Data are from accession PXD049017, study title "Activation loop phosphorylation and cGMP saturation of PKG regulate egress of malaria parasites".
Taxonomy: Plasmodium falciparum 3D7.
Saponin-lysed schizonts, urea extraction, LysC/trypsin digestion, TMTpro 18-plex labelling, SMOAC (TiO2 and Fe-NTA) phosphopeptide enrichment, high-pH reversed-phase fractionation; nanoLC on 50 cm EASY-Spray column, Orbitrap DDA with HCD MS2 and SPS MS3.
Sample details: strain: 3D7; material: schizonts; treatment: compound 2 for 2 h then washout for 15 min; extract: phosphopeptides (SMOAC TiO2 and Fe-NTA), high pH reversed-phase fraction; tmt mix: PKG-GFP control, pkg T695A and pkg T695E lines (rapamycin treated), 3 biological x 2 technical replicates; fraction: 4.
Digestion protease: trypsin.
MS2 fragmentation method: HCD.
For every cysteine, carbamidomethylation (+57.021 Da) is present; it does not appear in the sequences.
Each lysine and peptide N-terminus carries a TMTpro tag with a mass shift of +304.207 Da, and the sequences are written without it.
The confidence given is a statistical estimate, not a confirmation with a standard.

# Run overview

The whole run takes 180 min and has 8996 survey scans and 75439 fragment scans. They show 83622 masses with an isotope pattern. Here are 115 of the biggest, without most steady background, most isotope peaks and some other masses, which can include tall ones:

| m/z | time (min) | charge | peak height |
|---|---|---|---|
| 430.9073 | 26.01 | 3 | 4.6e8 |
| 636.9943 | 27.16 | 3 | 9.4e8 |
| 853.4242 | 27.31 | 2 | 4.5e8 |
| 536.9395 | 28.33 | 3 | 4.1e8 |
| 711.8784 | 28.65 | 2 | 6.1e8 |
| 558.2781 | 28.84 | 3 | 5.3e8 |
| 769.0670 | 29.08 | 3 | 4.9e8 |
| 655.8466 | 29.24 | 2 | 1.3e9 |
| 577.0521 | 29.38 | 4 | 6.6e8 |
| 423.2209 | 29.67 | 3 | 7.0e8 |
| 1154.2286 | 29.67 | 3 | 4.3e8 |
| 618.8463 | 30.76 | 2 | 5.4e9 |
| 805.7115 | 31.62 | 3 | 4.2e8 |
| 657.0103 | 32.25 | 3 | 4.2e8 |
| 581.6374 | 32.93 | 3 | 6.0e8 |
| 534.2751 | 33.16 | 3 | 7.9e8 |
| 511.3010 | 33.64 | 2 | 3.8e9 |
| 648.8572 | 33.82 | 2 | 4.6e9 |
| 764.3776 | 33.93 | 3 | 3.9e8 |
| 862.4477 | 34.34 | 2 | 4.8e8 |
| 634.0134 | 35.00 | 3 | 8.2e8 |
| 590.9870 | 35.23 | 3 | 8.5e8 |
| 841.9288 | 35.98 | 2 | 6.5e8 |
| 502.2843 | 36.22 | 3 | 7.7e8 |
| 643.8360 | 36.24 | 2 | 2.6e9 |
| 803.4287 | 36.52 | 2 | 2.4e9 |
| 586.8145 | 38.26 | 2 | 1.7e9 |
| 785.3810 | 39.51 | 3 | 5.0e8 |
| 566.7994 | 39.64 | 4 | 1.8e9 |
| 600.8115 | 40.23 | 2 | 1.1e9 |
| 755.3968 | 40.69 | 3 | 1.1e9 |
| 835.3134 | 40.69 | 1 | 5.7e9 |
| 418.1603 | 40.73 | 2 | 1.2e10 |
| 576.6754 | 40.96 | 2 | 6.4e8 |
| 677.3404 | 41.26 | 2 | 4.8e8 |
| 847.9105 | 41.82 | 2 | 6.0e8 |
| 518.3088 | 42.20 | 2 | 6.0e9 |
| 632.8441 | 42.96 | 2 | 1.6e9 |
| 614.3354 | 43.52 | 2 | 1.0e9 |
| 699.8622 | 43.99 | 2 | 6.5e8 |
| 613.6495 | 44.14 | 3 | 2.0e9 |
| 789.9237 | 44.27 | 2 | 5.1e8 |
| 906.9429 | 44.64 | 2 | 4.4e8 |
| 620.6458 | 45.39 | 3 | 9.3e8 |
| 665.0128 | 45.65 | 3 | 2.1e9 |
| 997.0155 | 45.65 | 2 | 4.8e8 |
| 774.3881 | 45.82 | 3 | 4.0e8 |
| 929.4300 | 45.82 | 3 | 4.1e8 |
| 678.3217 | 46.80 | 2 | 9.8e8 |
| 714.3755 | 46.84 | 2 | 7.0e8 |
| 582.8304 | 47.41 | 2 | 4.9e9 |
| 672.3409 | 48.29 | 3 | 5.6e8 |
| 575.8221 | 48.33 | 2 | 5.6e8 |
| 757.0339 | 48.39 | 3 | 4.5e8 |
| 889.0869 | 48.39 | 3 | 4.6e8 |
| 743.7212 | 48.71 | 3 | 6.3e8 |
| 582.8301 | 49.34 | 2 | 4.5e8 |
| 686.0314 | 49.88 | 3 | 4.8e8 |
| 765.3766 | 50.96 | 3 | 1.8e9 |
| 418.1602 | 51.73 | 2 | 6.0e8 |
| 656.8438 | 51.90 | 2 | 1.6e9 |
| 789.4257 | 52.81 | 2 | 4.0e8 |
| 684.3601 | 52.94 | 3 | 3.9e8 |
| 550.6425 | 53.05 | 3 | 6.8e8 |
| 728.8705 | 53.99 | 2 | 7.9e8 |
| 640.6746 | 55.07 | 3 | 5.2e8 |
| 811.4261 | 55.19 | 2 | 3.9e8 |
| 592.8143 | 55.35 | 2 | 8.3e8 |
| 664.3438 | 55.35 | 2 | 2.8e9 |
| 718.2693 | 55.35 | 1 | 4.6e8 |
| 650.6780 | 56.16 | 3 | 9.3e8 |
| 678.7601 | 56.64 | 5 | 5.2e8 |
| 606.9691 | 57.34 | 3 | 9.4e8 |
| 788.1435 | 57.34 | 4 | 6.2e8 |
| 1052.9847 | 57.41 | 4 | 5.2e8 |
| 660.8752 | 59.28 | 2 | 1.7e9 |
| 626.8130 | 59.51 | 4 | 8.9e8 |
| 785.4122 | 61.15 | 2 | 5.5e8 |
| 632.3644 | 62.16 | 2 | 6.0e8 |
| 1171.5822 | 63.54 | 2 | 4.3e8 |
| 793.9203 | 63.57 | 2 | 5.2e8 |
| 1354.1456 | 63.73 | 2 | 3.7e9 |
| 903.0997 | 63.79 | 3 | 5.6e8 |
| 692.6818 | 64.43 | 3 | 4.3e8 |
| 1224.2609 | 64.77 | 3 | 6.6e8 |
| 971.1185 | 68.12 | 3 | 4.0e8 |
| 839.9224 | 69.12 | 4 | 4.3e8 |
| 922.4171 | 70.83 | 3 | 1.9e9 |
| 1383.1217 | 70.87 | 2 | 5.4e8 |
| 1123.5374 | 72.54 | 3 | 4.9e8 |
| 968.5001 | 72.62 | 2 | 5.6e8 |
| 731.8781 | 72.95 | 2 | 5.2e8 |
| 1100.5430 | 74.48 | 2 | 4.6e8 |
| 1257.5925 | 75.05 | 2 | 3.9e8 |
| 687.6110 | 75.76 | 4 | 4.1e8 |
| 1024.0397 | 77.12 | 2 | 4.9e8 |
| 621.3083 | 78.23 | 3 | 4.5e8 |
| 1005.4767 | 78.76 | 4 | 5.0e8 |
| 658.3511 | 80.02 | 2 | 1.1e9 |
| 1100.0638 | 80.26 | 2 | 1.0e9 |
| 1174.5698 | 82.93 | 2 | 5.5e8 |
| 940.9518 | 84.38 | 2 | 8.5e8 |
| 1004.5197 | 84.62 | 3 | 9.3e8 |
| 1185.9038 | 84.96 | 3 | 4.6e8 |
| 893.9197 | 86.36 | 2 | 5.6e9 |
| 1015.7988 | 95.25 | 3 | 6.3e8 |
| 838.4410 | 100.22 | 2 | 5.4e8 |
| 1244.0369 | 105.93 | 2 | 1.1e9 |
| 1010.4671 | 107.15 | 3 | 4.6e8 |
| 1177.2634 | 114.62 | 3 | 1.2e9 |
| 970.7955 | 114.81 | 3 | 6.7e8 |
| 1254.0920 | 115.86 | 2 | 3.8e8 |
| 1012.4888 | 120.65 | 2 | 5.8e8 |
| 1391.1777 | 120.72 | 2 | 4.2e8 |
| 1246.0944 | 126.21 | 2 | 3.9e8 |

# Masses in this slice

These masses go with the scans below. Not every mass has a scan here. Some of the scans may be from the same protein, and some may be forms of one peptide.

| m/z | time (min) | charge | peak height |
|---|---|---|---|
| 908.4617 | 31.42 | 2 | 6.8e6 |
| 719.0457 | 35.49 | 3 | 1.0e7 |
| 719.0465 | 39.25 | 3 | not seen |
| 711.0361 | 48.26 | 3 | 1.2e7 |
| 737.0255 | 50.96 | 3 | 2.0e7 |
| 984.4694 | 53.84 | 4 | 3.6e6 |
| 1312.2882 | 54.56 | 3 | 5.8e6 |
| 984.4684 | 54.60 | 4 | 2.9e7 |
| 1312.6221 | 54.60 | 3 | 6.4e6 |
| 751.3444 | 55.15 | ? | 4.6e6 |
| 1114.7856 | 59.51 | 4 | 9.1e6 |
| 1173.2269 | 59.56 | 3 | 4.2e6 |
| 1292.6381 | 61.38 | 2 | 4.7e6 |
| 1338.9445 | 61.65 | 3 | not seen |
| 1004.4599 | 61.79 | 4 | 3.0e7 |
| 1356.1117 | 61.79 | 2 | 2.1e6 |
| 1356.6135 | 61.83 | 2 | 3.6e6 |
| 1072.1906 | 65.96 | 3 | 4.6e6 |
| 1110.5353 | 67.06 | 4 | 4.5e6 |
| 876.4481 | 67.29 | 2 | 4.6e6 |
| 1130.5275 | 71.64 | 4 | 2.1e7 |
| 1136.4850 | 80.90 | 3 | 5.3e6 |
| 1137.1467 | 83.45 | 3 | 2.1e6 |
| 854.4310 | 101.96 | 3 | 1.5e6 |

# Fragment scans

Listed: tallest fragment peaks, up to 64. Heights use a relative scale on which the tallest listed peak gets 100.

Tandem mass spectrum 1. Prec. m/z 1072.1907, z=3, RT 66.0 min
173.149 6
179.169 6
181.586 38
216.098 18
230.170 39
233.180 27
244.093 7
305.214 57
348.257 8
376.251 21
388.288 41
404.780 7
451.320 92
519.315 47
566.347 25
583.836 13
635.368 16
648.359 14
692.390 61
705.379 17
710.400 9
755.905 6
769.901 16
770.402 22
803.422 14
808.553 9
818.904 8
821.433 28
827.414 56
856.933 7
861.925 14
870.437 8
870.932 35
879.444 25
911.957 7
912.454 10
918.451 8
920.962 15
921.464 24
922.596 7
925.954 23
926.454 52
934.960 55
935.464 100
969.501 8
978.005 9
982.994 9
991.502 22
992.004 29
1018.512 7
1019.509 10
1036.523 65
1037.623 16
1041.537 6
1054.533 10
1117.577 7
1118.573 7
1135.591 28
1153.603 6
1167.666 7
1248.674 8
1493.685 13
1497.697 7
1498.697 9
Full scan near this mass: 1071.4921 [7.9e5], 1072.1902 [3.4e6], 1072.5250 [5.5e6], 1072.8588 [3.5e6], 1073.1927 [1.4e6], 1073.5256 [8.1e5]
Peptide: AKNDEENEDSQLVTNEGS[+79.9663]DK, 99%
From: Kelch domain-containing protein, putative (PF3D7_1468100, Q8IKF6)
Peak annotations: 935.464 is b11^2+i, 451.320 is y1, 1036.523 is y7-H3PO4, 692.390 is y4-H3PO4, 305.214 is tag ion, 827.414 is b9^2, 934.960 is b11^2, 926.454 is b11-NH3^2, 519.315 is b4^2, 870.932 is b10^2, 992.004 is b12^2+i, 1135.591 is y8-H3PO4, 821.433 is y5-H3PO4, 566.347 is y2, 925.954 is b11-H2O^2, 770.402 is b8^2+i, 991.502 is b12^2, 376.251 is b1, 216.098 is SQ internal, 705.379 is b7^2, 1037.623 is b4, 769.901 is b8^2, 635.368 is y3-H3PO4, 648.359 is b6^2, 861.925 is b10-H2O^2, 583.836 is b5^2, 982.994 is b12-NH3^2, 808.553 is b2, 348.257 is a1, 818.904 is b9-NH3^2, 1248.674 is y9-H3PO4, 244.093 is EN internal, 404.780 is b2^2, 922.596 is b3

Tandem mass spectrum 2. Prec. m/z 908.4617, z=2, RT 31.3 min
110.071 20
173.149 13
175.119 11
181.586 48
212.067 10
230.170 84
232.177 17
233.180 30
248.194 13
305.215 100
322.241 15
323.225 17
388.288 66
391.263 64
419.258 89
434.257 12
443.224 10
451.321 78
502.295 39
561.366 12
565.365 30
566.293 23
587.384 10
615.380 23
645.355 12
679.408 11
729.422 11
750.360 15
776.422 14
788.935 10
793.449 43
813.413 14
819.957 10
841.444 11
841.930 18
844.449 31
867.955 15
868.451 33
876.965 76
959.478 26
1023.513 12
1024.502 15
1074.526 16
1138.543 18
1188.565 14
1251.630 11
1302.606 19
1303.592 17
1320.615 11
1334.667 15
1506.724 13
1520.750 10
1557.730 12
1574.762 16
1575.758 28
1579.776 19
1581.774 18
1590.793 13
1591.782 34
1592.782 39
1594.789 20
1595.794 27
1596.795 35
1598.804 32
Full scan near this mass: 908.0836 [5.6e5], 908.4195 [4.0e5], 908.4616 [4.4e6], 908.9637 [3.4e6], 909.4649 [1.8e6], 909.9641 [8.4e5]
Peptide: NM[+15.9949]LNDDNNNK, 99%
From: Kelch domain-containing protein, putative (PF3D7_1468100, Q8IKF6)
Peak annotations: 305.215 is tag ion, 419.258 is b1, 451.321 is y1, 391.263 is a1, 793.449 is y4, 502.295 is b2-CH4SO, 844.449 is b5-CH4SO, 565.365 is y2, 959.478 is b6-CH4SO, 566.293 is b2, 615.380 is b3-CH4SO, 776.422 is y4-NH3, 1023.513 is y6, 679.408 is y3, 729.422 is b4-CH4SO

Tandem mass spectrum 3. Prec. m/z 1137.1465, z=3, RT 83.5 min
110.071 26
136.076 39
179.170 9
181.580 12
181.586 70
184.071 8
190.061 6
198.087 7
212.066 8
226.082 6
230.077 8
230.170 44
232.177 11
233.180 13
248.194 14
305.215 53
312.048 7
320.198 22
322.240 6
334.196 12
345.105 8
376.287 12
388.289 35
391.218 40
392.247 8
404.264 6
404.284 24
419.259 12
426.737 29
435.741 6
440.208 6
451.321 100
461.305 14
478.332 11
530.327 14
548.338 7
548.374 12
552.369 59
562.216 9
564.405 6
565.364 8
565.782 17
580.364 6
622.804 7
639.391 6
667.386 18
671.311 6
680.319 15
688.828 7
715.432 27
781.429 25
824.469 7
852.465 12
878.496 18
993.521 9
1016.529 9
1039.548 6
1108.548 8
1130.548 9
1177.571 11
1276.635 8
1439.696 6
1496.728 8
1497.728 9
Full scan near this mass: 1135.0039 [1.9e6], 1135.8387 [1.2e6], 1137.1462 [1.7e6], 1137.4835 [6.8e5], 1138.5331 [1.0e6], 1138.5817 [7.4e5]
Peptide: VGS[+79.9663]HNAYDNDQNNGYVS[+79.9663]DDYYTK at M+2, 98%
From: Kelch domain-containing protein, putative (PF3D7_1468100, Q8IKF6)
Peak annotations: 451.321 is y1, 552.369 is y2, 305.215 is tag ion, 391.218 is b5-H3PO4^2, 136.076 is Imm-Y, 426.737 is b6-H3PO4^2, 715.432 is y3, 110.071 is Imm-H, 781.429 is b5-H3PO4, 404.284 is b1, 667.386 is b4-H3PO4, 878.496 is y4, 565.782 is b8-H3PO4^2, 680.319 is b10-H3PO4^2, 530.327 is b3-H3PO4, 461.305 is b2, 334.196 is b4-H3PO4^2, 376.287 is a1, 852.465 is b6-H3PO4, 1177.571 is y7-H3PO4, 1497.728 is y10-H3PO4+i, 1130.548 is b8-H3PO4, 993.521 is y5, 1496.728 is y10-H3PO4, 230.077 is DN internal, 1276.635 is y8-H3PO4, 345.105 is DND internal, 1108.548 is y6, 622.804 is b9-H3PO4^2, 440.208 is b5^2, 1439.696 is y9-H3PO4

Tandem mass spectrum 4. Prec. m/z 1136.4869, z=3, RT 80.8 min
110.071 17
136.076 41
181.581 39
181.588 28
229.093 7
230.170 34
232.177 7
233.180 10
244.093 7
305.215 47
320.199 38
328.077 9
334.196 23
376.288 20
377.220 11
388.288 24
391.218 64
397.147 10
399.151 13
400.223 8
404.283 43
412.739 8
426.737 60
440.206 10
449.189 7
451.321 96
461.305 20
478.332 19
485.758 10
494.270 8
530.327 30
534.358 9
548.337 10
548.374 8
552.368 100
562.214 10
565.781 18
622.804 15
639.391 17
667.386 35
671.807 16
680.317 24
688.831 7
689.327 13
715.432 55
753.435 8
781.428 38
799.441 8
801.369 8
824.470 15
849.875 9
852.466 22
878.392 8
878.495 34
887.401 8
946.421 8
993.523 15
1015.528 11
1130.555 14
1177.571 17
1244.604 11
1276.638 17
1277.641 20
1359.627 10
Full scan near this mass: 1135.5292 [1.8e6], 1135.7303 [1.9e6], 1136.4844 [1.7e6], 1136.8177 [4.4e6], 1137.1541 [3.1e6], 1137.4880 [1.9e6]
Peptide: VGS[+79.9663]HNAYDNDQNNGYVS[+79.9663]DDYYTK, 98%
From: Kelch domain-containing protein, putative (PF3D7_1468100, Q8IKF6)
Peak annotations: 552.368 is y2, 451.321 is y1, 391.218 is b5-H3PO4^2, 426.737 is b6-H3PO4^2, 715.432 is y3, 305.215 is tag ion, 404.283 is b1, 136.076 is Imm-Y, 781.428 is b5-H3PO4, 667.386 is b4-H3PO4, 878.495 is y4, 530.327 is b3-H3PO4, 680.317 is b10-H3PO4^2, 334.196 is b4-H3PO4^2, 852.466 is b6-H3PO4, 1277.641 is y8-H3PO4+i, 461.305 is b2, 376.288 is a1, 565.781 is b8-H3PO4^2, 110.071 is Imm-H, 1177.571 is y7-H3PO4, 1276.638 is y8-H3PO4, 622.804 is b9-H3PO4^2, 993.523 is y5, 1130.555 is b8-H3PO4, 1244.604 is b9-H3PO4, 1015.528 is b7-H3PO4, 1359.627 is b10-H3PO4, 440.206 is b5^2, 534.358 is y2-H2O, 801.369 is b12-H3PO4^2, 244.093 is DQ internal, 229.093 is NN internal

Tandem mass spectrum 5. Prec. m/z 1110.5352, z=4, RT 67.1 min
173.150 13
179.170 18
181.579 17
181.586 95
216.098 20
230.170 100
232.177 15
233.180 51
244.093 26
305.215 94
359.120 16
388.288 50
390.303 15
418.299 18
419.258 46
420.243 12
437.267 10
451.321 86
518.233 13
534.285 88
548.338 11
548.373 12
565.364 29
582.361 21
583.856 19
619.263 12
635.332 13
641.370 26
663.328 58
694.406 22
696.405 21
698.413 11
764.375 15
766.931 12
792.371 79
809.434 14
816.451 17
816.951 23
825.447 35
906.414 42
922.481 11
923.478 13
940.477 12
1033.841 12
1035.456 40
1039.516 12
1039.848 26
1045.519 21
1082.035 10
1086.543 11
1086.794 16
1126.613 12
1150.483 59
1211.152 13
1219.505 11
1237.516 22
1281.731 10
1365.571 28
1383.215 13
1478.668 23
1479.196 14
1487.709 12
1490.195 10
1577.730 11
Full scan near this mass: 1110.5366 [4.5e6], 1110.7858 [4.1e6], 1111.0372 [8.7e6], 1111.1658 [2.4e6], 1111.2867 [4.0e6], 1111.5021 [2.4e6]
Peptide: NDEENEDSQLVTNEGS[+79.9663]DKDASTKDENMK, 70%; NDEENEDSQLVT[+79.9663]NEGSDKDASTKDENMK, 25%
Localization is not certain.
From: Kelch domain-containing protein, putative (PF3D7_1468100, Q8IKF6)
Peak annotations (first sequence): 305.215 is tag ion, 534.285 is b2, 451.321 is y1, 792.371 is b4, 1150.483 is b7, 663.328 is b3, 419.258 is b1, 906.414 is b5, 1035.456 is b6, 825.447 is y4, 1365.571 is b9, 244.093 is EN internal, 1478.668 is b10, 816.951 is y9^2+i, 1237.516 is b8, 696.405 is y3, 582.361 is y2, 216.098 is SQ internal, 816.451 is y9^2, 359.120 is NED internal, 764.375 is a4, 635.332 is a3, 940.477 is y5, 1219.505 is b8-H2O, 1577.730 is b11, 548.338 is DK internal

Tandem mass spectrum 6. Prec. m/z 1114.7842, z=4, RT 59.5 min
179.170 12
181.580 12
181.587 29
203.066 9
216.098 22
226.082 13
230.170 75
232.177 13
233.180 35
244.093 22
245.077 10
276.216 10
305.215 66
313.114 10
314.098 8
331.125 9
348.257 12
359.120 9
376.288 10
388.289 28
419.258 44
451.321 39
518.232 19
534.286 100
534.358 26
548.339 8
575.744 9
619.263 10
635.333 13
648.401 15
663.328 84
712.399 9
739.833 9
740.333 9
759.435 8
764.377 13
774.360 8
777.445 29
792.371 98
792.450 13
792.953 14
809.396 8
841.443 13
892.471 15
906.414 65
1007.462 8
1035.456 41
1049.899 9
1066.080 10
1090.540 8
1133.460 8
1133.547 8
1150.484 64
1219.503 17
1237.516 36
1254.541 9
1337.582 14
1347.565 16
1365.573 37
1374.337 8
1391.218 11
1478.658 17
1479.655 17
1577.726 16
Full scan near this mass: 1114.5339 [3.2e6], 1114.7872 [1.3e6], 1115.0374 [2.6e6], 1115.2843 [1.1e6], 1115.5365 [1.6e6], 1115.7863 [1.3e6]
Peptide: NDEENEDSQLVTNEGS[+79.9663]DKDASTKDENM[+15.9949]K at M+1, 45%; NDEENEDSQLVTNEGSDKDAS[+79.9663]TKDENM[+15.9949]K at M+1, 25%; NDEENEDSQLVTNEGSDKDAST[+79.9663]KDENM[+15.9949]K at M+1, 10%; NDEENEDSQLVT[+79.9663]NEGSDKDASTKDENM[+15.9949]K at M+1, 10%
Localization is not certain.
From: Kelch domain-containing protein, putative (PF3D7_1468100, Q8IKF6)
Peak annotations (first sequence): 534.286 is b2, 792.371 is b4, 663.328 is b3, 305.215 is tag ion, 906.414 is b5, 1150.484 is b7, 419.258 is b1, 1035.456 is b6, 451.321 is y1, 1365.573 is b9, 1237.516 is b8, 777.445 is y4-CH4SO, 534.358 is y2-CH4SO, 244.093 is EN internal, 216.098 is SQ internal, 1479.655 is b10+i, 1478.658 is b10, 1219.503 is b8-H2O, 1347.565 is b9-H2O, 1577.726 is b11, 648.401 is y3-CH4SO, 892.471 is y5-CH4SO, 1337.582 is a9, 841.443 is y4, 764.377 is a4, 226.082 is EN-H2O internal, 635.333 is a3, 313.114 is DSQ-H2O internal, 245.077 is DE internal, 203.066 is DS internal, 712.399 is y3, 359.120 is NED internal, 331.125 is DSQ internal, 1007.462 is a6, 774.360 is b4-H2O, 548.339 is DK internal, 1133.460 is b7-NH3

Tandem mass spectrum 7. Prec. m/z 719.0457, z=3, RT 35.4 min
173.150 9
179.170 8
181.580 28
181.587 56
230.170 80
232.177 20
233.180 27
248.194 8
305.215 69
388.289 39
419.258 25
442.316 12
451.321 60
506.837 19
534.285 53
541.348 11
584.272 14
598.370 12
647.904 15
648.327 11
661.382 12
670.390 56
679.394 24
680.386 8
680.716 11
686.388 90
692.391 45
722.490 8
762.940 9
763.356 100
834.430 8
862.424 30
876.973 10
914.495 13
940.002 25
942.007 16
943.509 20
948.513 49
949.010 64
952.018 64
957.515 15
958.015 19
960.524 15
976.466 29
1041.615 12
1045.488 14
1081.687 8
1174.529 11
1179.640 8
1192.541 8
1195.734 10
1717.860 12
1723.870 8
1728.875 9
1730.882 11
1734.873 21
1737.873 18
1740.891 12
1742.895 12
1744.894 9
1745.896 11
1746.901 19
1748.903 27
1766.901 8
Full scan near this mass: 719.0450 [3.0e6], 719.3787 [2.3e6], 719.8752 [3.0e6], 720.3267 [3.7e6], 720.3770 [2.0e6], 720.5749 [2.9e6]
Peptide: NDNDVNS[+79.9663]EKK, 99%
From: Kelch domain-containing protein, putative (PF3D7_1468100, Q8IKF6)
Peak annotations: 763.356 is b4, 686.388 is precursor-H3PO4^3, 305.215 is tag ion, 451.321 is y1, 534.285 is b2, 862.424 is b5, 976.466 is b6, 419.258 is b1, 506.837 is y3^2, 647.904 is y6-H3PO4^2, 1045.488 is b7-H3PO4, 598.370 is y5-H3PO4^2, 442.316 is y2^2, 648.327 is b3, 541.348 is y4-H3PO4^2, 1174.529 is b8-H3PO4, 1195.734 is y5-H3PO4, 1081.687 is y4-H3PO4, 834.430 is a5

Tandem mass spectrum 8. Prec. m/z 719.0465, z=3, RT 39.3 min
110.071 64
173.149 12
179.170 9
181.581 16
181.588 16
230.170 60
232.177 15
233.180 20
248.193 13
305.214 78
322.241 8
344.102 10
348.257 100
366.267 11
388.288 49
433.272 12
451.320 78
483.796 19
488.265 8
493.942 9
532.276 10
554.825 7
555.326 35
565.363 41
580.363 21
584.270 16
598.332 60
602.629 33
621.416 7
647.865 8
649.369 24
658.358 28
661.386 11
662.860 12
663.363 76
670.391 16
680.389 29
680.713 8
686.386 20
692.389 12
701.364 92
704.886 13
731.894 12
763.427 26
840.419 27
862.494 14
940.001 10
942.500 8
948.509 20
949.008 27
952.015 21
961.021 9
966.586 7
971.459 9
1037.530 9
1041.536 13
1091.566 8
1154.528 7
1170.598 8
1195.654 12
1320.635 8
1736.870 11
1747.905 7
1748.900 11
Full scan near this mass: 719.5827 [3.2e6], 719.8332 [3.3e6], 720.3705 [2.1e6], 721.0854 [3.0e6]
Peptide: KNDNDVNS[+79.9663]EK, 99%
From: Kelch domain-containing protein, putative (PF3D7_1468100, Q8IKF6)
Peak annotations: 305.214 is tag ion, 451.320 is y1, 598.332 is b5^2, 763.427 is y4-H3PO4, 580.363 is y2, 686.386 is precursor-H3PO4^3, 483.796 is b3^2, 862.494 is y5-H3PO4, 704.886 is b7^2, 1195.654 is b5, 1320.635 is y9-H3PO4, 1091.566 is y7-H3PO4, 647.865 is b6^2, 966.586 is b3

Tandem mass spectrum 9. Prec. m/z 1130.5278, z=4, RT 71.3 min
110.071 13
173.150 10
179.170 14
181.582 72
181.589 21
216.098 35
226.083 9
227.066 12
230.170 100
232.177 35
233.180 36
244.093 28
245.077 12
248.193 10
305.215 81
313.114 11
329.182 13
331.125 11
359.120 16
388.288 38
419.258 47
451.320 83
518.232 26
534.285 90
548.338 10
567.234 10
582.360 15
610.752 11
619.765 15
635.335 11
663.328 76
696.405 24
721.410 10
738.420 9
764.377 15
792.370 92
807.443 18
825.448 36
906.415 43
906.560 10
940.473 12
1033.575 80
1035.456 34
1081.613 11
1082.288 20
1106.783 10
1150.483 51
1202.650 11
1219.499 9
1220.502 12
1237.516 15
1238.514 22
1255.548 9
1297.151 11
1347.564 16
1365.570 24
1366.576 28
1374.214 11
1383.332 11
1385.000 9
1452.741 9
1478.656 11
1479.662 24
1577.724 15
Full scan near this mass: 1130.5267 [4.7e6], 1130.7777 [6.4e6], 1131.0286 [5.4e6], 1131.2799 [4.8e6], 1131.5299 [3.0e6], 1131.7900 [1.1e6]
Peptide: NDEENEDSQLVTNEGS[+79.9663]DKDAS[+79.9663]TKDENMK, 55%; NDEENEDSQLVTNEGS[+79.9663]DKDAST[+79.9663]KDENMK, 15%; NDEENEDSQLVT[+79.9663]NEGSDKDAS[+79.9663]TKDENMK, 15%; NDEENEDSQLVT[+79.9663]NEGS[+79.9663]DKDASTKDENMK, 5%
Localization is not certain.
From: Kelch domain-containing protein, putative (PF3D7_1468100, Q8IKF6)
Peak annotations (first sequence): 792.370 is b4, 534.285 is b2, 451.320 is y1, 305.215 is tag ion, 663.328 is b3, 1150.483 is b7, 419.258 is b1, 906.415 is b5, 825.448 is y4, 216.098 is SQ internal, 1035.456 is b6, 244.093 is EN internal, 1366.576 is b9+i, 1365.570 is b9, 696.405 is y3, 1238.514 is b8+i, 807.443 is y4-H2O, 359.120 is NED internal, 1347.564 is b9-H2O, 1237.516 is b8, 1577.724 is b11, 764.377 is a4, 582.360 is y2, 329.182 is SQL internal, 1220.502 is b8-H2O+i, 940.473 is y5, 245.077 is DE internal, 227.066 is DE-H2O internal, 313.114 is DSQ-H2O internal, 1478.656 is b10, 635.335 is a3, 331.125 is DSQ internal, 548.338 is DK internal, 226.083 is EN-H2O internal, 1219.499 is b8-H2O

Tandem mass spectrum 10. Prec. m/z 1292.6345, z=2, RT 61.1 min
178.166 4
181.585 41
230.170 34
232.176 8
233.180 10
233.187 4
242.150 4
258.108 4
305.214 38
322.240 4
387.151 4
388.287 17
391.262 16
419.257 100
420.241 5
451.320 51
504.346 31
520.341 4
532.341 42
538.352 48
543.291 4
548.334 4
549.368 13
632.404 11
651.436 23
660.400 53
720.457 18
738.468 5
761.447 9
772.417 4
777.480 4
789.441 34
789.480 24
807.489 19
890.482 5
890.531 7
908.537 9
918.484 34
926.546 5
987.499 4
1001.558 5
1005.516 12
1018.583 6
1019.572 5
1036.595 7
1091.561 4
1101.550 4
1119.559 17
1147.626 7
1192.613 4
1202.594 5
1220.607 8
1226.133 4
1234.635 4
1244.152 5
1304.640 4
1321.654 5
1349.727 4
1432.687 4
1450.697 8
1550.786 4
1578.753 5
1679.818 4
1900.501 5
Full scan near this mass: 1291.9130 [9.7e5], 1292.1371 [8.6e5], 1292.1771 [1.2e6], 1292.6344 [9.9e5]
Peptide: NLQEESNTTEQTS[+79.9663]SLSK, 70%; NLQEESNTTEQTSS[+79.9663]LSK, 25%
Localization is not certain.
From: Kelch domain-containing protein, putative (PF3D7_1468100, Q8IKF6)
Peak annotations (first sequence): 419.257 is b1, 660.400 is b3, 451.320 is y1, 538.352 is y2, 532.341 is b2, 305.214 is tag ion, 918.484 is b5, 789.441 is b4, 504.346 is a2, 651.436 is y3, 807.489 is y5-H3PO4, 720.457 is y4-H2O, 1119.559 is b7, 391.262 is a1, 1005.516 is b6, 632.404 is a3, 761.447 is a4, 908.537 is y6-H3PO4, 1220.607 is b8, 1450.697 is b10, 1036.595 is y7-H3PO4, 1578.753 is b11, 738.468 is y4, 1321.654 is b9, 1202.594 is b8-H2O, 772.417 is b4-NH3, 987.499 is b6-H2O, 387.151 is QEE internal, 1101.550 is b7-H2O, 520.341 is y2-H2O, 242.150 is LQ internal, 1432.687 is b10-H2O, 1192.613 is a8, 1091.561 is a7, 258.108 is QE internal

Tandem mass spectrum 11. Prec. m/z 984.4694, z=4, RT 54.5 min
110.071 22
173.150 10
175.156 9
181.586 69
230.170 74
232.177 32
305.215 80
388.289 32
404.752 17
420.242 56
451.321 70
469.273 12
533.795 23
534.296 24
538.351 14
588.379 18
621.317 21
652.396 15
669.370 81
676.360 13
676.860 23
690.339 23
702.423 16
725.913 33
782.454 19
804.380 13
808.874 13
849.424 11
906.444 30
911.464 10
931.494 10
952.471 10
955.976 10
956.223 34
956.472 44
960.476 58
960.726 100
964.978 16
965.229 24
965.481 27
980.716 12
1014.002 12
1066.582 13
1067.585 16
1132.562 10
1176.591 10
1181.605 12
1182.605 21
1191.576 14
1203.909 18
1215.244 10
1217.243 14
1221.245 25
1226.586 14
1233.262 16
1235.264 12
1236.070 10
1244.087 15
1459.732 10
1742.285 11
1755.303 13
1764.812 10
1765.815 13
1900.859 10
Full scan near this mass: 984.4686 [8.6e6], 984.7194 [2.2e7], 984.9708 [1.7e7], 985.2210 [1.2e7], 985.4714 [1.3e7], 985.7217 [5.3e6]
Peptide: DSNS[+79.9663]NKDSEENVNLNQYNDEERNSK, 85%; DSNSNKDS[+79.9663]EENVNLNQYNDEERNSK, 10%
Localization is not certain.
From: Kelch domain-containing protein, putative (PF3D7_1468100, Q8IKF6)
Peak annotations (first sequence): 305.215 is tag ion, 451.321 is y1, 420.242 is b1, 534.296 is y6^2+i, 690.339 is b4-H3PO4, 533.795 is y6^2, 621.317 is b3, 404.752 is y4^2, 1067.585 is y6+i, 652.396 is y3, 538.351 is y2, 1066.582 is y6, 676.360 is b7-H3PO4^2, 804.380 is b5-H3PO4, 469.273 is y5^2, 1181.605 is y7, 1014.002 is y14^2

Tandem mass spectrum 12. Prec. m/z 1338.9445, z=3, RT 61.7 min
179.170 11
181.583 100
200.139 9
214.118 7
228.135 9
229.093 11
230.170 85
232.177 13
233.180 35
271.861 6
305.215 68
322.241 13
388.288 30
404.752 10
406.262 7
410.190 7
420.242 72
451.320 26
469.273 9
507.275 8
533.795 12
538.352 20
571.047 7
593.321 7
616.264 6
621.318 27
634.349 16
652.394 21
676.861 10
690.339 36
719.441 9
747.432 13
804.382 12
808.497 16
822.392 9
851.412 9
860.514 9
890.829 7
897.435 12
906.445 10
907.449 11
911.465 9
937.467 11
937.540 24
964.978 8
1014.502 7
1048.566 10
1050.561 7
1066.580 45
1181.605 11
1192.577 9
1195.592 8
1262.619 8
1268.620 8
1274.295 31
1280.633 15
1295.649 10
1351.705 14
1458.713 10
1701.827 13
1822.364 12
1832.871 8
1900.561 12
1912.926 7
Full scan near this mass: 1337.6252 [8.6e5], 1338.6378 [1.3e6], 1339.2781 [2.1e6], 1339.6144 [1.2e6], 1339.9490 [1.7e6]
Against scan 11, this peptide measures about 79.96 Da heavier. Recurring here: scan 11's y1, y2, y3, y4^2, y5^2, y6, y6^2 and y7.
Peptide: DSNS[+79.9663]NKDS[+79.9663]EENVNLNQYNDEERNSK, 95%
From: Kelch domain-containing protein, putative (PF3D7_1468100, Q8IKF6)
Peak annotations: 420.242 is b1, 305.215 is tag ion, 1066.580 is y6, 690.339 is b4-H3PO4, 621.318 is b3, 451.320 is y1, 937.540 is y5, 652.394 is y3, 538.352 is y2, 808.497 is y4, 1351.705 is b7-H3PO4, 533.795 is y6^2, 804.382 is b5-H3PO4, 907.449 is y12^2, 1181.605 is y7, 1458.713 is y9, 404.752 is y4^2, 1048.566 is y6-H2O, 1295.649 is y8, 469.273 is y5^2, 507.275 is b2, 593.321 is a3

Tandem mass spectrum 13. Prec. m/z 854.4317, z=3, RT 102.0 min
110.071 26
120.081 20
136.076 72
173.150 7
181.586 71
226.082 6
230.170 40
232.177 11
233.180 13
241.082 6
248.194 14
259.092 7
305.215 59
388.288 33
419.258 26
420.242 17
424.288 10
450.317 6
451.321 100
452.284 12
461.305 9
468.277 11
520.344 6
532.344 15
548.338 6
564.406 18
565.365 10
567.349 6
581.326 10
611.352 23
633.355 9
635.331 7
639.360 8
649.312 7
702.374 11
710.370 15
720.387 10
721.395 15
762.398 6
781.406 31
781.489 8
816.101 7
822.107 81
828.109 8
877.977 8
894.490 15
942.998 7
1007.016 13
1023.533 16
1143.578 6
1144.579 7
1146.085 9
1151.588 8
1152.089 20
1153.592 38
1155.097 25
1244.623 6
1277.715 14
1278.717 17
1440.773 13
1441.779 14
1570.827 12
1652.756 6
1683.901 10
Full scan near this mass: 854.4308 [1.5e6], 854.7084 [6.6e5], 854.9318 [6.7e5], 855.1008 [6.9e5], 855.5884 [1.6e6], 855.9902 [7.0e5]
Peptide: FEEALEYGIS[+79.9663]QESSRK, 85%; FEEALEYGISQES[+79.9663]SRK, 5%; FEEALEYGISQESS[+79.9663]RK, 5%
Localization is not certain.
From: Kelch domain-containing protein, putative (PF3D7_1468100, Q8IKF6)
Peak annotations (first sequence): 451.321 is y1, 136.076 is Imm-Y, 305.215 is tag ion, 781.406 is b4, 120.081 is Imm-F, 1278.717 is y9-H3PO4+i, 1023.533 is b6, 894.490 is b5, 710.370 is b3, 1441.779 is y10-H3PO4+i, 1277.715 is y9-H3PO4, 1440.773 is y10-H3PO4, 452.284 is b1, 581.326 is b2, 424.288 is a1, 639.360 is y9-H3PO4^2, 781.489 is y4

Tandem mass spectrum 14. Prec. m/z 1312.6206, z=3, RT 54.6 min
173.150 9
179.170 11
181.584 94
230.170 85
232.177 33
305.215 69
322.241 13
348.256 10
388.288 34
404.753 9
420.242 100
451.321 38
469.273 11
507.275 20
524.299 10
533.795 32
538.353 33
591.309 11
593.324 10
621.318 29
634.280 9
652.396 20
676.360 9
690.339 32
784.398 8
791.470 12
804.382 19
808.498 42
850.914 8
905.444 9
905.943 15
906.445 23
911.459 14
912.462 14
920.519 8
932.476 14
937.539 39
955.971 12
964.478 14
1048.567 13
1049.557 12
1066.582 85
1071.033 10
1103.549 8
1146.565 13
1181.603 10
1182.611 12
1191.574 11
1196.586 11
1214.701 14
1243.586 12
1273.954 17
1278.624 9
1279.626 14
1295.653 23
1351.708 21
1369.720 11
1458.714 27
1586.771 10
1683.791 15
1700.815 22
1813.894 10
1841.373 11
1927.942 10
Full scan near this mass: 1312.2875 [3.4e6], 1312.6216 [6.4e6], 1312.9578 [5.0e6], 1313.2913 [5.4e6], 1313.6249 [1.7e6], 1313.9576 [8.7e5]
Peptide: DSNS[+79.9663]NKDSEENVNLNQYNDEERNSK at M+1, 95%
From: Kelch domain-containing protein, putative (PF3D7_1468100, Q8IKF6)
Peak annotations: 420.242 is b1, 1066.582 is y6, 305.215 is tag ion, 808.498 is y4, 937.539 is y5, 451.321 is y1, 538.353 is y2, 690.339 is b4-H3PO4, 533.795 is y6^2, 621.318 is b3, 1458.714 is y9, 906.445 is b11-H3PO4^2+i, 1295.653 is y8, 1700.815 is y11, 1351.708 is b7-H3PO4, 507.275 is b2, 652.396 is y3, 804.382 is b5-H3PO4, 905.943 is b11-H3PO4^2, 1683.791 is y11-NH3, 1279.626 is precursor-H3PO4^3, 964.478 is y13^2, 1048.567 is y6-H2O, 1182.611 is y7+i, 791.470 is y4-NH3, 1049.557 is y6-NH3, 1243.586 is y18^2, 955.971 is y13-NH3^2, 591.309 is y7^2, 469.273 is y5^2, 1071.033 is y15^2, 1813.894 is y12, 1927.942 is y13, 1181.603 is y7, 1586.771 is y10, 593.324 is a3, 404.753 is y4^2, 676.360 is b7-H3PO4^2, 1278.624 is y8-NH3, 784.398 is b9-H3PO4^2, 850.914 is y11^2, 920.519 is y5-NH3

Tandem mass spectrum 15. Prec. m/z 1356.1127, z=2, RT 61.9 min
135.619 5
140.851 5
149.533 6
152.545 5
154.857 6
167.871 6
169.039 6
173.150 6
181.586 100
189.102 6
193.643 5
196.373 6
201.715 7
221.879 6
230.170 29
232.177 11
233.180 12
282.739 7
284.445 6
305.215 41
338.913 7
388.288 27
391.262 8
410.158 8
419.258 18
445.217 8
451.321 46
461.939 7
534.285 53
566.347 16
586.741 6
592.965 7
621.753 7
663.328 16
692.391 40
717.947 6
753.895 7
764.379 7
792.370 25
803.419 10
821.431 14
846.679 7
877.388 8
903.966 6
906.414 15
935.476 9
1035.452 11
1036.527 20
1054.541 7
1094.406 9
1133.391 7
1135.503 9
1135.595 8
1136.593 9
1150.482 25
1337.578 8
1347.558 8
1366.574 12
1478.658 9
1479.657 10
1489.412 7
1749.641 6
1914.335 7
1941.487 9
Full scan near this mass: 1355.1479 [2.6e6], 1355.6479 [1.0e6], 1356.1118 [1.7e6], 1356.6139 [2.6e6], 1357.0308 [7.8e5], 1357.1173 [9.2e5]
Compared with scan 1, this peptide measures about 503.34 Da lighter. Shared peaks include scan 1's y1 and y2. Moved by the same mass: that scan's b3 to 419.258 (b1 here), b4 to 534.285 (b2 here).
Peptide: NDEENEDSQLVTNEGS[+79.9663]DK, 99%
From: Kelch domain-containing protein, putative (PF3D7_1468100, Q8IKF6)
Peak annotations: 534.285 is b2, 451.321 is y1, 305.215 is tag ion, 692.391 is y4-H3PO4, 792.370 is b4, 1150.482 is b7, 1036.527 is y7-H3PO4, 419.258 is b1, 663.328 is b3, 566.347 is y2, 906.414 is b5, 821.431 is y5-H3PO4, 1035.452 is b6, 1479.657 is b10+i, 1478.658 is b10, 935.476 is y6-H3PO4, 1136.593 is y8-H3PO4+i, 1347.558 is b9-H2O, 1135.595 is y8-H3PO4, 391.262 is a1, 764.379 is a4

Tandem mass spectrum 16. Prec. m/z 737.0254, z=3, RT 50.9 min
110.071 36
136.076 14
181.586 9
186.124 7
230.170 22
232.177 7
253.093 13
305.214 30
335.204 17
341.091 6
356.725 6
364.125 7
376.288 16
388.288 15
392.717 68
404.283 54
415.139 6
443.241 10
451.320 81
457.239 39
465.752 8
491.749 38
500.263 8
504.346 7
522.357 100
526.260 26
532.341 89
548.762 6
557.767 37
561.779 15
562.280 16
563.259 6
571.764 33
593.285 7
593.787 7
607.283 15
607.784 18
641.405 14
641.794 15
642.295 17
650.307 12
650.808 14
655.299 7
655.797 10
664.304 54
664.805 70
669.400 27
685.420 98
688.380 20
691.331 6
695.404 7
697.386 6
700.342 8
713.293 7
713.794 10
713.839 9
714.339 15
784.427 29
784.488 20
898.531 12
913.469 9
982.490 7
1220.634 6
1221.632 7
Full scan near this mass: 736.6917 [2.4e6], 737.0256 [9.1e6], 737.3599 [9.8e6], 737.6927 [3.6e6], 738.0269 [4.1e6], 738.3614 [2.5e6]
Peptide: VQHDES[+79.9663]CANVYAK, 99%
From: Kelch domain-containing protein, putative (PF3D7_1468100, Q8IKF6)
Peak annotations: 522.357 is y2, 685.420 is y3, 532.341 is b2, 451.320 is y1, 664.805 is b9-H3PO4^2+i, 392.717 is b4^2, 404.283 is b1, 664.304 is b9-H3PO4^2, 457.239 is b5^2, 491.749 is b6-H3PO4^2, 110.071 is Imm-H, 571.764 is b7-H3PO4^2, 305.214 is tag ion, 784.427 is b4, 669.400 is b3, 784.488 is y4, 607.784 is b8-H3PO4^2+i, 335.204 is b3^2, 376.288 is a1, 607.283 is b8-H3PO4^2, 714.339 is b10-H3PO4^2+i, 136.076 is Imm-Y, 641.405 is a3, 253.093 is HD internal, 898.531 is y5, 713.794 is b9^2+i, 913.469 is b5, 713.839 is b10-H3PO4^2, 504.346 is a2, 982.490 is b6-H3PO4, 713.293 is b9^2

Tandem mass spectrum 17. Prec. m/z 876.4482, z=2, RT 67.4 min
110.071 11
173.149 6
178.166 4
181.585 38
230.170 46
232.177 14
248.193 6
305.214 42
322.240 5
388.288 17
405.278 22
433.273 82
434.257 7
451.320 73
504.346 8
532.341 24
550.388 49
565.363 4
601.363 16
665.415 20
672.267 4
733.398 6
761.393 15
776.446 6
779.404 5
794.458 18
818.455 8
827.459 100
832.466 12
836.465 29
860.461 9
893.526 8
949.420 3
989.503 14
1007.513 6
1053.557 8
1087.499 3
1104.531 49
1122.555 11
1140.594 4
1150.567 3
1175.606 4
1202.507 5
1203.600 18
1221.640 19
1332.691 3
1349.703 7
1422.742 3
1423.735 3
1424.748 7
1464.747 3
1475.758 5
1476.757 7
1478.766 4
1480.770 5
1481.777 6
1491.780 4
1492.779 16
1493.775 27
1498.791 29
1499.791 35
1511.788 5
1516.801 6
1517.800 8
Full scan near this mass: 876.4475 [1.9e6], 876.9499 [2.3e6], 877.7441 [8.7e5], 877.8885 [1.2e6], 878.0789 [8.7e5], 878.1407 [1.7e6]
Peptide: QVS[+79.9663]CVEDVK, 99%
From: Kelch domain-containing protein, putative (PF3D7_1468100, Q8IKF6)
Peak annotations: 827.459 is precursor-H3PO4^2, 433.273 is b1, 451.320 is y1, 1104.531 is b7-H3PO4, 550.388 is y2, 305.214 is tag ion, 532.341 is b2, 405.278 is a1, 665.415 is y3, 1221.640 is y8-H3PO4, 794.458 is y4, 1203.600 is b8-H3PO4, 601.363 is b3-H3PO4, 761.393 is b4-H3PO4, 989.503 is b6-H3PO4, 860.461 is b5-H3PO4, 504.346 is a2, 893.526 is y5, 1053.557 is y6, 776.446 is y4-H2O, 1202.507 is b7

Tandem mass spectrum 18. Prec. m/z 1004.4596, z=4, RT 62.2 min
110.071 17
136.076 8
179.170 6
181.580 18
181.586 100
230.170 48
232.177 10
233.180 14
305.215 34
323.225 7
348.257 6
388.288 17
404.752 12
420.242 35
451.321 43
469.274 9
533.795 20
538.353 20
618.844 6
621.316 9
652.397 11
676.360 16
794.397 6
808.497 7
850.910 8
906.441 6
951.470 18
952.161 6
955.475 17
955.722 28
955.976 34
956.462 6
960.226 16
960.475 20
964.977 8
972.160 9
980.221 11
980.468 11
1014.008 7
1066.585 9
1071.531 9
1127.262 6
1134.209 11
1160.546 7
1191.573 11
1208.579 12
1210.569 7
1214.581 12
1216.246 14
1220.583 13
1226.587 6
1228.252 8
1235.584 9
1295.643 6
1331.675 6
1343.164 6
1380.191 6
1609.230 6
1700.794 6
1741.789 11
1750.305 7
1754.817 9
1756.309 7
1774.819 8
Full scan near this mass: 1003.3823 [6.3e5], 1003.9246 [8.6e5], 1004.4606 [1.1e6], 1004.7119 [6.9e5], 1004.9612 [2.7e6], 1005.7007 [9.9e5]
The same neutral mass as scan 12, at another charge. Shared peaks include scan 12's y2, y3, y4, y4^2, y5^2, y6, y6^2 and y8.
Peptide: DSNS[+79.9663]NKDS[+79.9663]EENVNLNQYNDEERNSK, 90%
From: Kelch domain-containing protein, putative (PF3D7_1468100, Q8IKF6)
Peak annotations: 451.321 is y1, 420.242 is b1, 955.976 is y13-H2O^2+i, 305.215 is tag ion, 533.795 is y6^2, 538.353 is y2, 955.475 is y13-H2O^2, 676.360 is b7-H3PO4^2, 404.752 is y4^2, 652.397 is y3, 1191.573 is y17-NH3^2, 469.274 is y5^2, 621.316 is b3, 1066.585 is y6, 136.076 is Imm-Y, 850.910 is y11^2, 1014.008 is y14^2, 808.497 is y4, 618.844 is b6-H3PO4^2, 1295.643 is y8

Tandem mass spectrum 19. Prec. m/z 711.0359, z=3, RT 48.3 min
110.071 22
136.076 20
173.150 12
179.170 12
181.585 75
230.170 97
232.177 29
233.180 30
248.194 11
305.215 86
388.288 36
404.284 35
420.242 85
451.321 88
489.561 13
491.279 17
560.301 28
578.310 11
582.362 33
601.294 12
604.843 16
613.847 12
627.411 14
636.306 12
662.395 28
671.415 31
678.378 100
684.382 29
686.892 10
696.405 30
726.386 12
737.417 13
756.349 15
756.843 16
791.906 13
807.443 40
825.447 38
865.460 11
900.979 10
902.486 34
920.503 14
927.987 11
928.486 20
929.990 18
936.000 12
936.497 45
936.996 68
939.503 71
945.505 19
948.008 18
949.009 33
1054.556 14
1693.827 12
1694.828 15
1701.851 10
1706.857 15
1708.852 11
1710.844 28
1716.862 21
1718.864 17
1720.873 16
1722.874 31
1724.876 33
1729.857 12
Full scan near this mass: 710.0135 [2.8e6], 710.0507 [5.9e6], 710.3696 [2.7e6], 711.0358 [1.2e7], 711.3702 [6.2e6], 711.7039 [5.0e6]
Peptide: DAS[+79.9663]TKDENMK, 70%; DAST[+79.9663]KDENMK, 30%
Localization is not certain.
From: Kelch domain-containing protein, putative (PF3D7_1468100, Q8IKF6)
Peak annotations (first sequence): 678.378 is precursor-H3PO4^3, 451.321 is y1, 305.215 is tag ion, 420.242 is b1, 807.443 is y4-H2O, 825.447 is y4, 582.362 is y2, 696.405 is y3, 560.301 is b3-H3PO4, 491.279 is b2, 604.843 is b6-H3PO4^2, 1694.828 is y9-NH3, 737.417 is y7^2, 791.906 is b9-H3PO4^2, 726.386 is b8-H3PO4^2, 686.892 is y6^2

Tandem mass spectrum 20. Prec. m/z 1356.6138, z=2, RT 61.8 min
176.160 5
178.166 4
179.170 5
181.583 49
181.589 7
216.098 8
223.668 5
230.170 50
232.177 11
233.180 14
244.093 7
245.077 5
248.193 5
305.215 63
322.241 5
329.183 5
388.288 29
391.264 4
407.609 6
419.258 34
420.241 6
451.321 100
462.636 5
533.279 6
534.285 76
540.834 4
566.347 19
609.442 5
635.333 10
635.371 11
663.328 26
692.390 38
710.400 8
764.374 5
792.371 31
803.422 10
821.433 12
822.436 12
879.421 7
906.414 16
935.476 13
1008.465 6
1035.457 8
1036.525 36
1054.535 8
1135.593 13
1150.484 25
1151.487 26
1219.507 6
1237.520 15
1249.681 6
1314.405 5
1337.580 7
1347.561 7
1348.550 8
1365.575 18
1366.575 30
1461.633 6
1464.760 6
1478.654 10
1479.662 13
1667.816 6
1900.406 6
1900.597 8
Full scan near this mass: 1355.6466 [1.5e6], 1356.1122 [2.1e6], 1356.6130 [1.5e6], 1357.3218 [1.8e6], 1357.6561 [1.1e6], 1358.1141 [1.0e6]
Peptide: NDEENEDSQLVTNEGS[+79.9663]DK at M+1, 99%
From: Kelch domain-containing protein, putative (PF3D7_1468100, Q8IKF6)
Peak annotations: 451.321 is y1, 534.285 is b2, 305.215 is tag ion, 692.390 is y4-H3PO4, 1036.525 is y7-H3PO4, 419.258 is b1, 792.371 is b4, 1366.575 is b9+i, 663.328 is b3, 1151.487 is b7+i, 1150.484 is b7, 566.347 is y2, 1365.575 is b9, 906.414 is b5, 1237.520 is b8, 1135.593 is y8-H3PO4, 1479.662 is b10+i, 935.476 is y6-H3PO4, 822.436 is y5-H3PO4+i, 821.433 is y5-H3PO4, 635.371 is y3-H3PO4, 635.333 is a3, 1478.654 is b10, 1035.457 is b6, 216.098 is SQ internal, 1348.550 is b9-NH3, 1337.580 is a9, 1347.561 is b9-H2O, 244.093 is EN internal, 1461.633 is b10-NH3, 1219.507 is b8-H2O, 245.077 is DE internal, 764.374 is a4, 329.183 is SQL internal, 391.264 is a1

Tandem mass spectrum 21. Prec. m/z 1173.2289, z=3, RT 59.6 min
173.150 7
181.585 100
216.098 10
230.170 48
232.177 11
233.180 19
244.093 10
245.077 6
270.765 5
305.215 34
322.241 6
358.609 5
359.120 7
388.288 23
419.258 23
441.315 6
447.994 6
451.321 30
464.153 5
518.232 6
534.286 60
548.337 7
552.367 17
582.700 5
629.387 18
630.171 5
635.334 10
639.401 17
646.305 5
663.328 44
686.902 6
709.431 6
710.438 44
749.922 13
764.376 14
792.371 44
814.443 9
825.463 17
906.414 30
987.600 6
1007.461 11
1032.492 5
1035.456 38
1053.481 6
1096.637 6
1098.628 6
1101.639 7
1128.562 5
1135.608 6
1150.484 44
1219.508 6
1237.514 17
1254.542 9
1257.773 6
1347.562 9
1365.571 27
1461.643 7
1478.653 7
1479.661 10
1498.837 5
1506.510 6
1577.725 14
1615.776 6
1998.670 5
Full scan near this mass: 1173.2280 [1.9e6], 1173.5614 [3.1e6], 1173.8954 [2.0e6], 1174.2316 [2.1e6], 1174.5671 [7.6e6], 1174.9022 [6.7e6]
Relative to scan 15, this peptide measures about 806.45 Da heavier. Shared peaks include scan 15's b2, b3, b4, b5, b6, b7, b10 and y1.
Peptide: NDEENEDSQLVTNEGS[+79.9663]DKDASTK, 99%
From: Kelch domain-containing protein, putative (PF3D7_1468100, Q8IKF6)
Peak annotations: 534.286 is b2, 710.438 is y4, 663.328 is b3, 1150.484 is b7, 792.371 is b4, 1035.456 is b6, 305.215 is tag ion, 906.414 is b5, 451.321 is y1, 1365.571 is b9, 419.258 is b1, 629.387 is y6^2, 639.401 is y3, 1237.514 is b8, 825.463 is y5, 552.367 is y2, 764.376 is a4, 1577.725 is b11, 749.922 is y9-H3PO4^2, 1007.461 is a6, 244.093 is EN internal, 1479.661 is b10+i, 216.098 is SQ internal, 635.334 is a3, 814.443 is y10-H3PO4^2, 1347.562 is b9-H2O, 1461.643 is b10-NH3, 548.337 is DK internal, 1478.653 is b10, 359.120 is NED internal, 1257.773 is y6, 1219.508 is b8-H2O, 1135.608 is y16-H3PO4^2, 245.077 is DE internal, 686.902 is y7^2, 1498.837 is y9-H3PO4, 646.305 is b3-NH3

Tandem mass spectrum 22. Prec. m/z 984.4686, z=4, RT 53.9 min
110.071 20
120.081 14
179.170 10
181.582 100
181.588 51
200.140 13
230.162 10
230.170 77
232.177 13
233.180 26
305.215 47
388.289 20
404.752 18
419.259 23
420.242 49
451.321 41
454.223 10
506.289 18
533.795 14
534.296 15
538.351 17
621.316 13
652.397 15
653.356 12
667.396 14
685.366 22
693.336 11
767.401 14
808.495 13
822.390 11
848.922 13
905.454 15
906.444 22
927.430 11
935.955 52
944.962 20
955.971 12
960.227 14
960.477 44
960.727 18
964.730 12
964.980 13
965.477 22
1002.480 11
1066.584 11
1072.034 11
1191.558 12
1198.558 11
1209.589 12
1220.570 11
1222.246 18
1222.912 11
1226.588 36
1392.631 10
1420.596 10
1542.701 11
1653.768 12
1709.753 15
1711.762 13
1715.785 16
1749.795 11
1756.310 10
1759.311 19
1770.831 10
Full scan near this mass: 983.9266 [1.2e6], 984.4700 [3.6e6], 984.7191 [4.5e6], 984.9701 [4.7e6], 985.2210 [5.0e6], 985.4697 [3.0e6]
The same precursor as scan 11. A modification may sit on another residue here, which would move the fragments between the two sites. The peaks in common include that scan's b1, b3, y1, y2, y3, y4^2, y6 and y6^2.
Peptide: DSNSNKDS[+79.9663]EENVNLNQYNDEERNSK, 80%; DSNSNKDSEENVNLNQY[+79.9663]NDEERNSK, 10%
Localization is not certain.
From: Kelch domain-containing protein, putative (PF3D7_1468100, Q8IKF6)
Peak annotations (first sequence): 420.242 is b1, 305.215 is tag ion, 451.321 is y1, 685.366 is b7^2, 404.752 is y4^2, 538.351 is y2, 652.397 is y3, 534.296 is y6^2+i, 533.795 is y6^2, 621.316 is b3, 848.922 is b10-H3PO4^2, 808.495 is y4, 1191.558 is y17-NH3^2, 955.971 is y13-NH3^2, 1749.795 is y24-NH3^2, 1066.584 is y6, 822.390 is b5

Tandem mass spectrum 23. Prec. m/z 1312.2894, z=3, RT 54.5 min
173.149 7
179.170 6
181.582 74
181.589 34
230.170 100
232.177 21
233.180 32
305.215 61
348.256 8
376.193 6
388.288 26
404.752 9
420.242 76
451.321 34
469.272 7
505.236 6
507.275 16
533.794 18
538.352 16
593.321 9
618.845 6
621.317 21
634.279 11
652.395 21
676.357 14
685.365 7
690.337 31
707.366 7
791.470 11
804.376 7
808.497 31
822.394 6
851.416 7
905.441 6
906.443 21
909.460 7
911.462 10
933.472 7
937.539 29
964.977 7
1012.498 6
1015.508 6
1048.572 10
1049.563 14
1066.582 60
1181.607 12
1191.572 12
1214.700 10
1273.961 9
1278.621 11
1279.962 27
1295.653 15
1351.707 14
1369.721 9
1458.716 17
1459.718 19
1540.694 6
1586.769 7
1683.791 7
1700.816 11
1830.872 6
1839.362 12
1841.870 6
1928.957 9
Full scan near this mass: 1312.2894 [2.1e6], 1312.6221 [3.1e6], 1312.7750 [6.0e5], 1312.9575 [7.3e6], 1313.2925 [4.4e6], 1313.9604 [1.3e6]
Same neutral mass as scan 11, in a different charge state and at about the same time. A modification may sit on another residue here, which would move the fragments between the two sites. The peaks in common include that scan's y1, y2, y3, y4^2, y5^2, y6, y6^2 and y7.
Peptide: DSNSNKDS[+79.9663]EENVNLNQYNDEERNSK, 80%; DSNS[+79.9663]NKDSEENVNLNQYNDEERNSK, 20%
Localization is not certain.
From: Kelch domain-containing protein, putative (PF3D7_1468100, Q8IKF6)
Peak annotations (first sequence): 420.242 is b1, 305.215 is tag ion, 1066.582 is y6, 451.321 is y1, 808.497 is y4, 690.337 is b4-H2O, 937.539 is y5, 621.317 is b3, 652.395 is y3, 1459.718 is y9+i, 533.794 is y6^2, 1458.716 is y9, 538.352 is y2, 507.275 is b2, 1295.653 is y8, 676.357 is b7-H2O^2, 1351.707 is b7-H2O, 1049.563 is y6-NH3, 1191.572 is y17-NH3^2, 1181.607 is y7, 1700.816 is y11, 791.470 is y4-NH3, 1278.621 is y8-NH3, 1048.572 is y6-H2O, 593.321 is a3, 404.752 is y4^2, 1369.721 is b7, 685.365 is b7^2, 1586.769 is y10, 1683.791 is y11-NH3, 804.376 is b5-H2O, 469.272 is y5^2, 618.845 is b6-H2O^2, 1012.498 is b13-H3PO4^2, 822.394 is b5

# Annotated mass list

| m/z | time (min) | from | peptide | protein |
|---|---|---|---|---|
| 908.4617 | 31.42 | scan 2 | NM[+15.9949]LNDDNNNK | Kelch domain-containing protein, putative (Q8IKF6) |
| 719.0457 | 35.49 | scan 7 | NDNDVNS[+79.9663]EKK | Kelch domain-containing protein, putative (Q8IKF6) |
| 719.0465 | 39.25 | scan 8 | KNDNDVNS[+79.9663]EK | Kelch domain-containing protein, putative (Q8IKF6) |
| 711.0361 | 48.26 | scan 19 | DAS[+79.9663]TKDENMK (site uncertain) | Kelch domain-containing protein, putative (Q8IKF6) |
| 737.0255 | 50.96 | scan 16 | VQHDES[+79.9663]CANVYAK | Kelch domain-containing protein, putative (Q8IKF6) |
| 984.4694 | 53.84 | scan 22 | DSNSNKDS[+79.9663]EENVNLNQYNDEERNSK (site uncertain) | Kelch domain-containing protein, putative (Q8IKF6) |
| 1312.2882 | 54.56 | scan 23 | DSNSNKDS[+79.9663]EENVNLNQYNDEERNSK (site uncertain) | Kelch domain-containing protein, putative (Q8IKF6) |
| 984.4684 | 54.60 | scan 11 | DSNS[+79.9663]NKDSEENVNLNQYNDEERNSK (site uncertain) | Kelch domain-containing protein, putative (Q8IKF6) |
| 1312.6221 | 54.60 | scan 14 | DSNS[+79.9663]NKDSEENVNLNQYNDEERNSK at M+1 | Kelch domain-containing protein, putative (Q8IKF6) |
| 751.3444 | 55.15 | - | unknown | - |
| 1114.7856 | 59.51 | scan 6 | NDEENEDSQLVTNEGS[+79.9663]DKDASTKDENM[+15.9949]K at M+1 (site uncertain) | Kelch domain-containing protein, putative (Q8IKF6) |
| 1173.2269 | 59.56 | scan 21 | NDEENEDSQLVTNEGS[+79.9663]DKDASTK | Kelch domain-containing protein, putative (Q8IKF6) |
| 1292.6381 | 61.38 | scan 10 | NLQEESNTTEQTS[+79.9663]SLSK (site uncertain) | Kelch domain-containing protein, putative (Q8IKF6) |
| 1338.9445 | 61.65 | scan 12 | DSNS[+79.9663]NKDS[+79.9663]EENVNLNQYNDEERNSK | Kelch domain-containing protein, putative (Q8IKF6) |
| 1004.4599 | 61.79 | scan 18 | DSNS[+79.9663]NKDS[+79.9663]EENVNLNQYNDEERNSK | Kelch domain-containing protein, putative (Q8IKF6) |
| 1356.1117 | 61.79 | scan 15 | NDEENEDSQLVTNEGS[+79.9663]DK | Kelch domain-containing protein, putative (Q8IKF6) |
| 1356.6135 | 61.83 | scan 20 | NDEENEDSQLVTNEGS[+79.9663]DK at M+1 | Kelch domain-containing protein, putative (Q8IKF6) |
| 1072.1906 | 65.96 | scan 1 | AKNDEENEDSQLVTNEGS[+79.9663]DK | Kelch domain-containing protein, putative (Q8IKF6) |
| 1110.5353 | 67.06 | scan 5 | NDEENEDSQLVTNEGS[+79.9663]DKDASTKDENMK (site uncertain) | Kelch domain-containing protein, putative (Q8IKF6) |
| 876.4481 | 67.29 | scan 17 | QVS[+79.9663]CVEDVK | Kelch domain-containing protein, putative (Q8IKF6) |
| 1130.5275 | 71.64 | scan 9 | NDEENEDSQLVTNEGS[+79.9663]DKDAS[+79.9663]TKDENMK (site uncertain) | Kelch domain-containing protein, putative (Q8IKF6) |
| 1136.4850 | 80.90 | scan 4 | VGS[+79.9663]HNAYDNDQNNGYVS[+79.9663]DDYYTK | Kelch domain-containing protein, putative (Q8IKF6) |
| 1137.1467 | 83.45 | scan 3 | VGS[+79.9663]HNAYDNDQNNGYVS[+79.9663]DDYYTK at M+2 | Kelch domain-containing protein, putative (Q8IKF6) |
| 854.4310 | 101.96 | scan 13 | FEEALEYGIS[+79.9663]QESSRK (site uncertain) | Kelch domain-containing protein, putative (Q8IKF6) |

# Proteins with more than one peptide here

- Scans 1, 2, 3, 4, 5, 6, 7, 8, 9, 10, 11, 12, 13, 14, 15, 16, 17, 18, 19, 20, 21, 22 and 23: 14 peptides of Kelch domain-containing protein, putative (PF3D7_1468100, Q8IKF6). These scans cover residues 1459-1481, 1651-1669, 1692-1732, 1849-1859, 1877-1918 and 1965-1980 of its 2558 residues.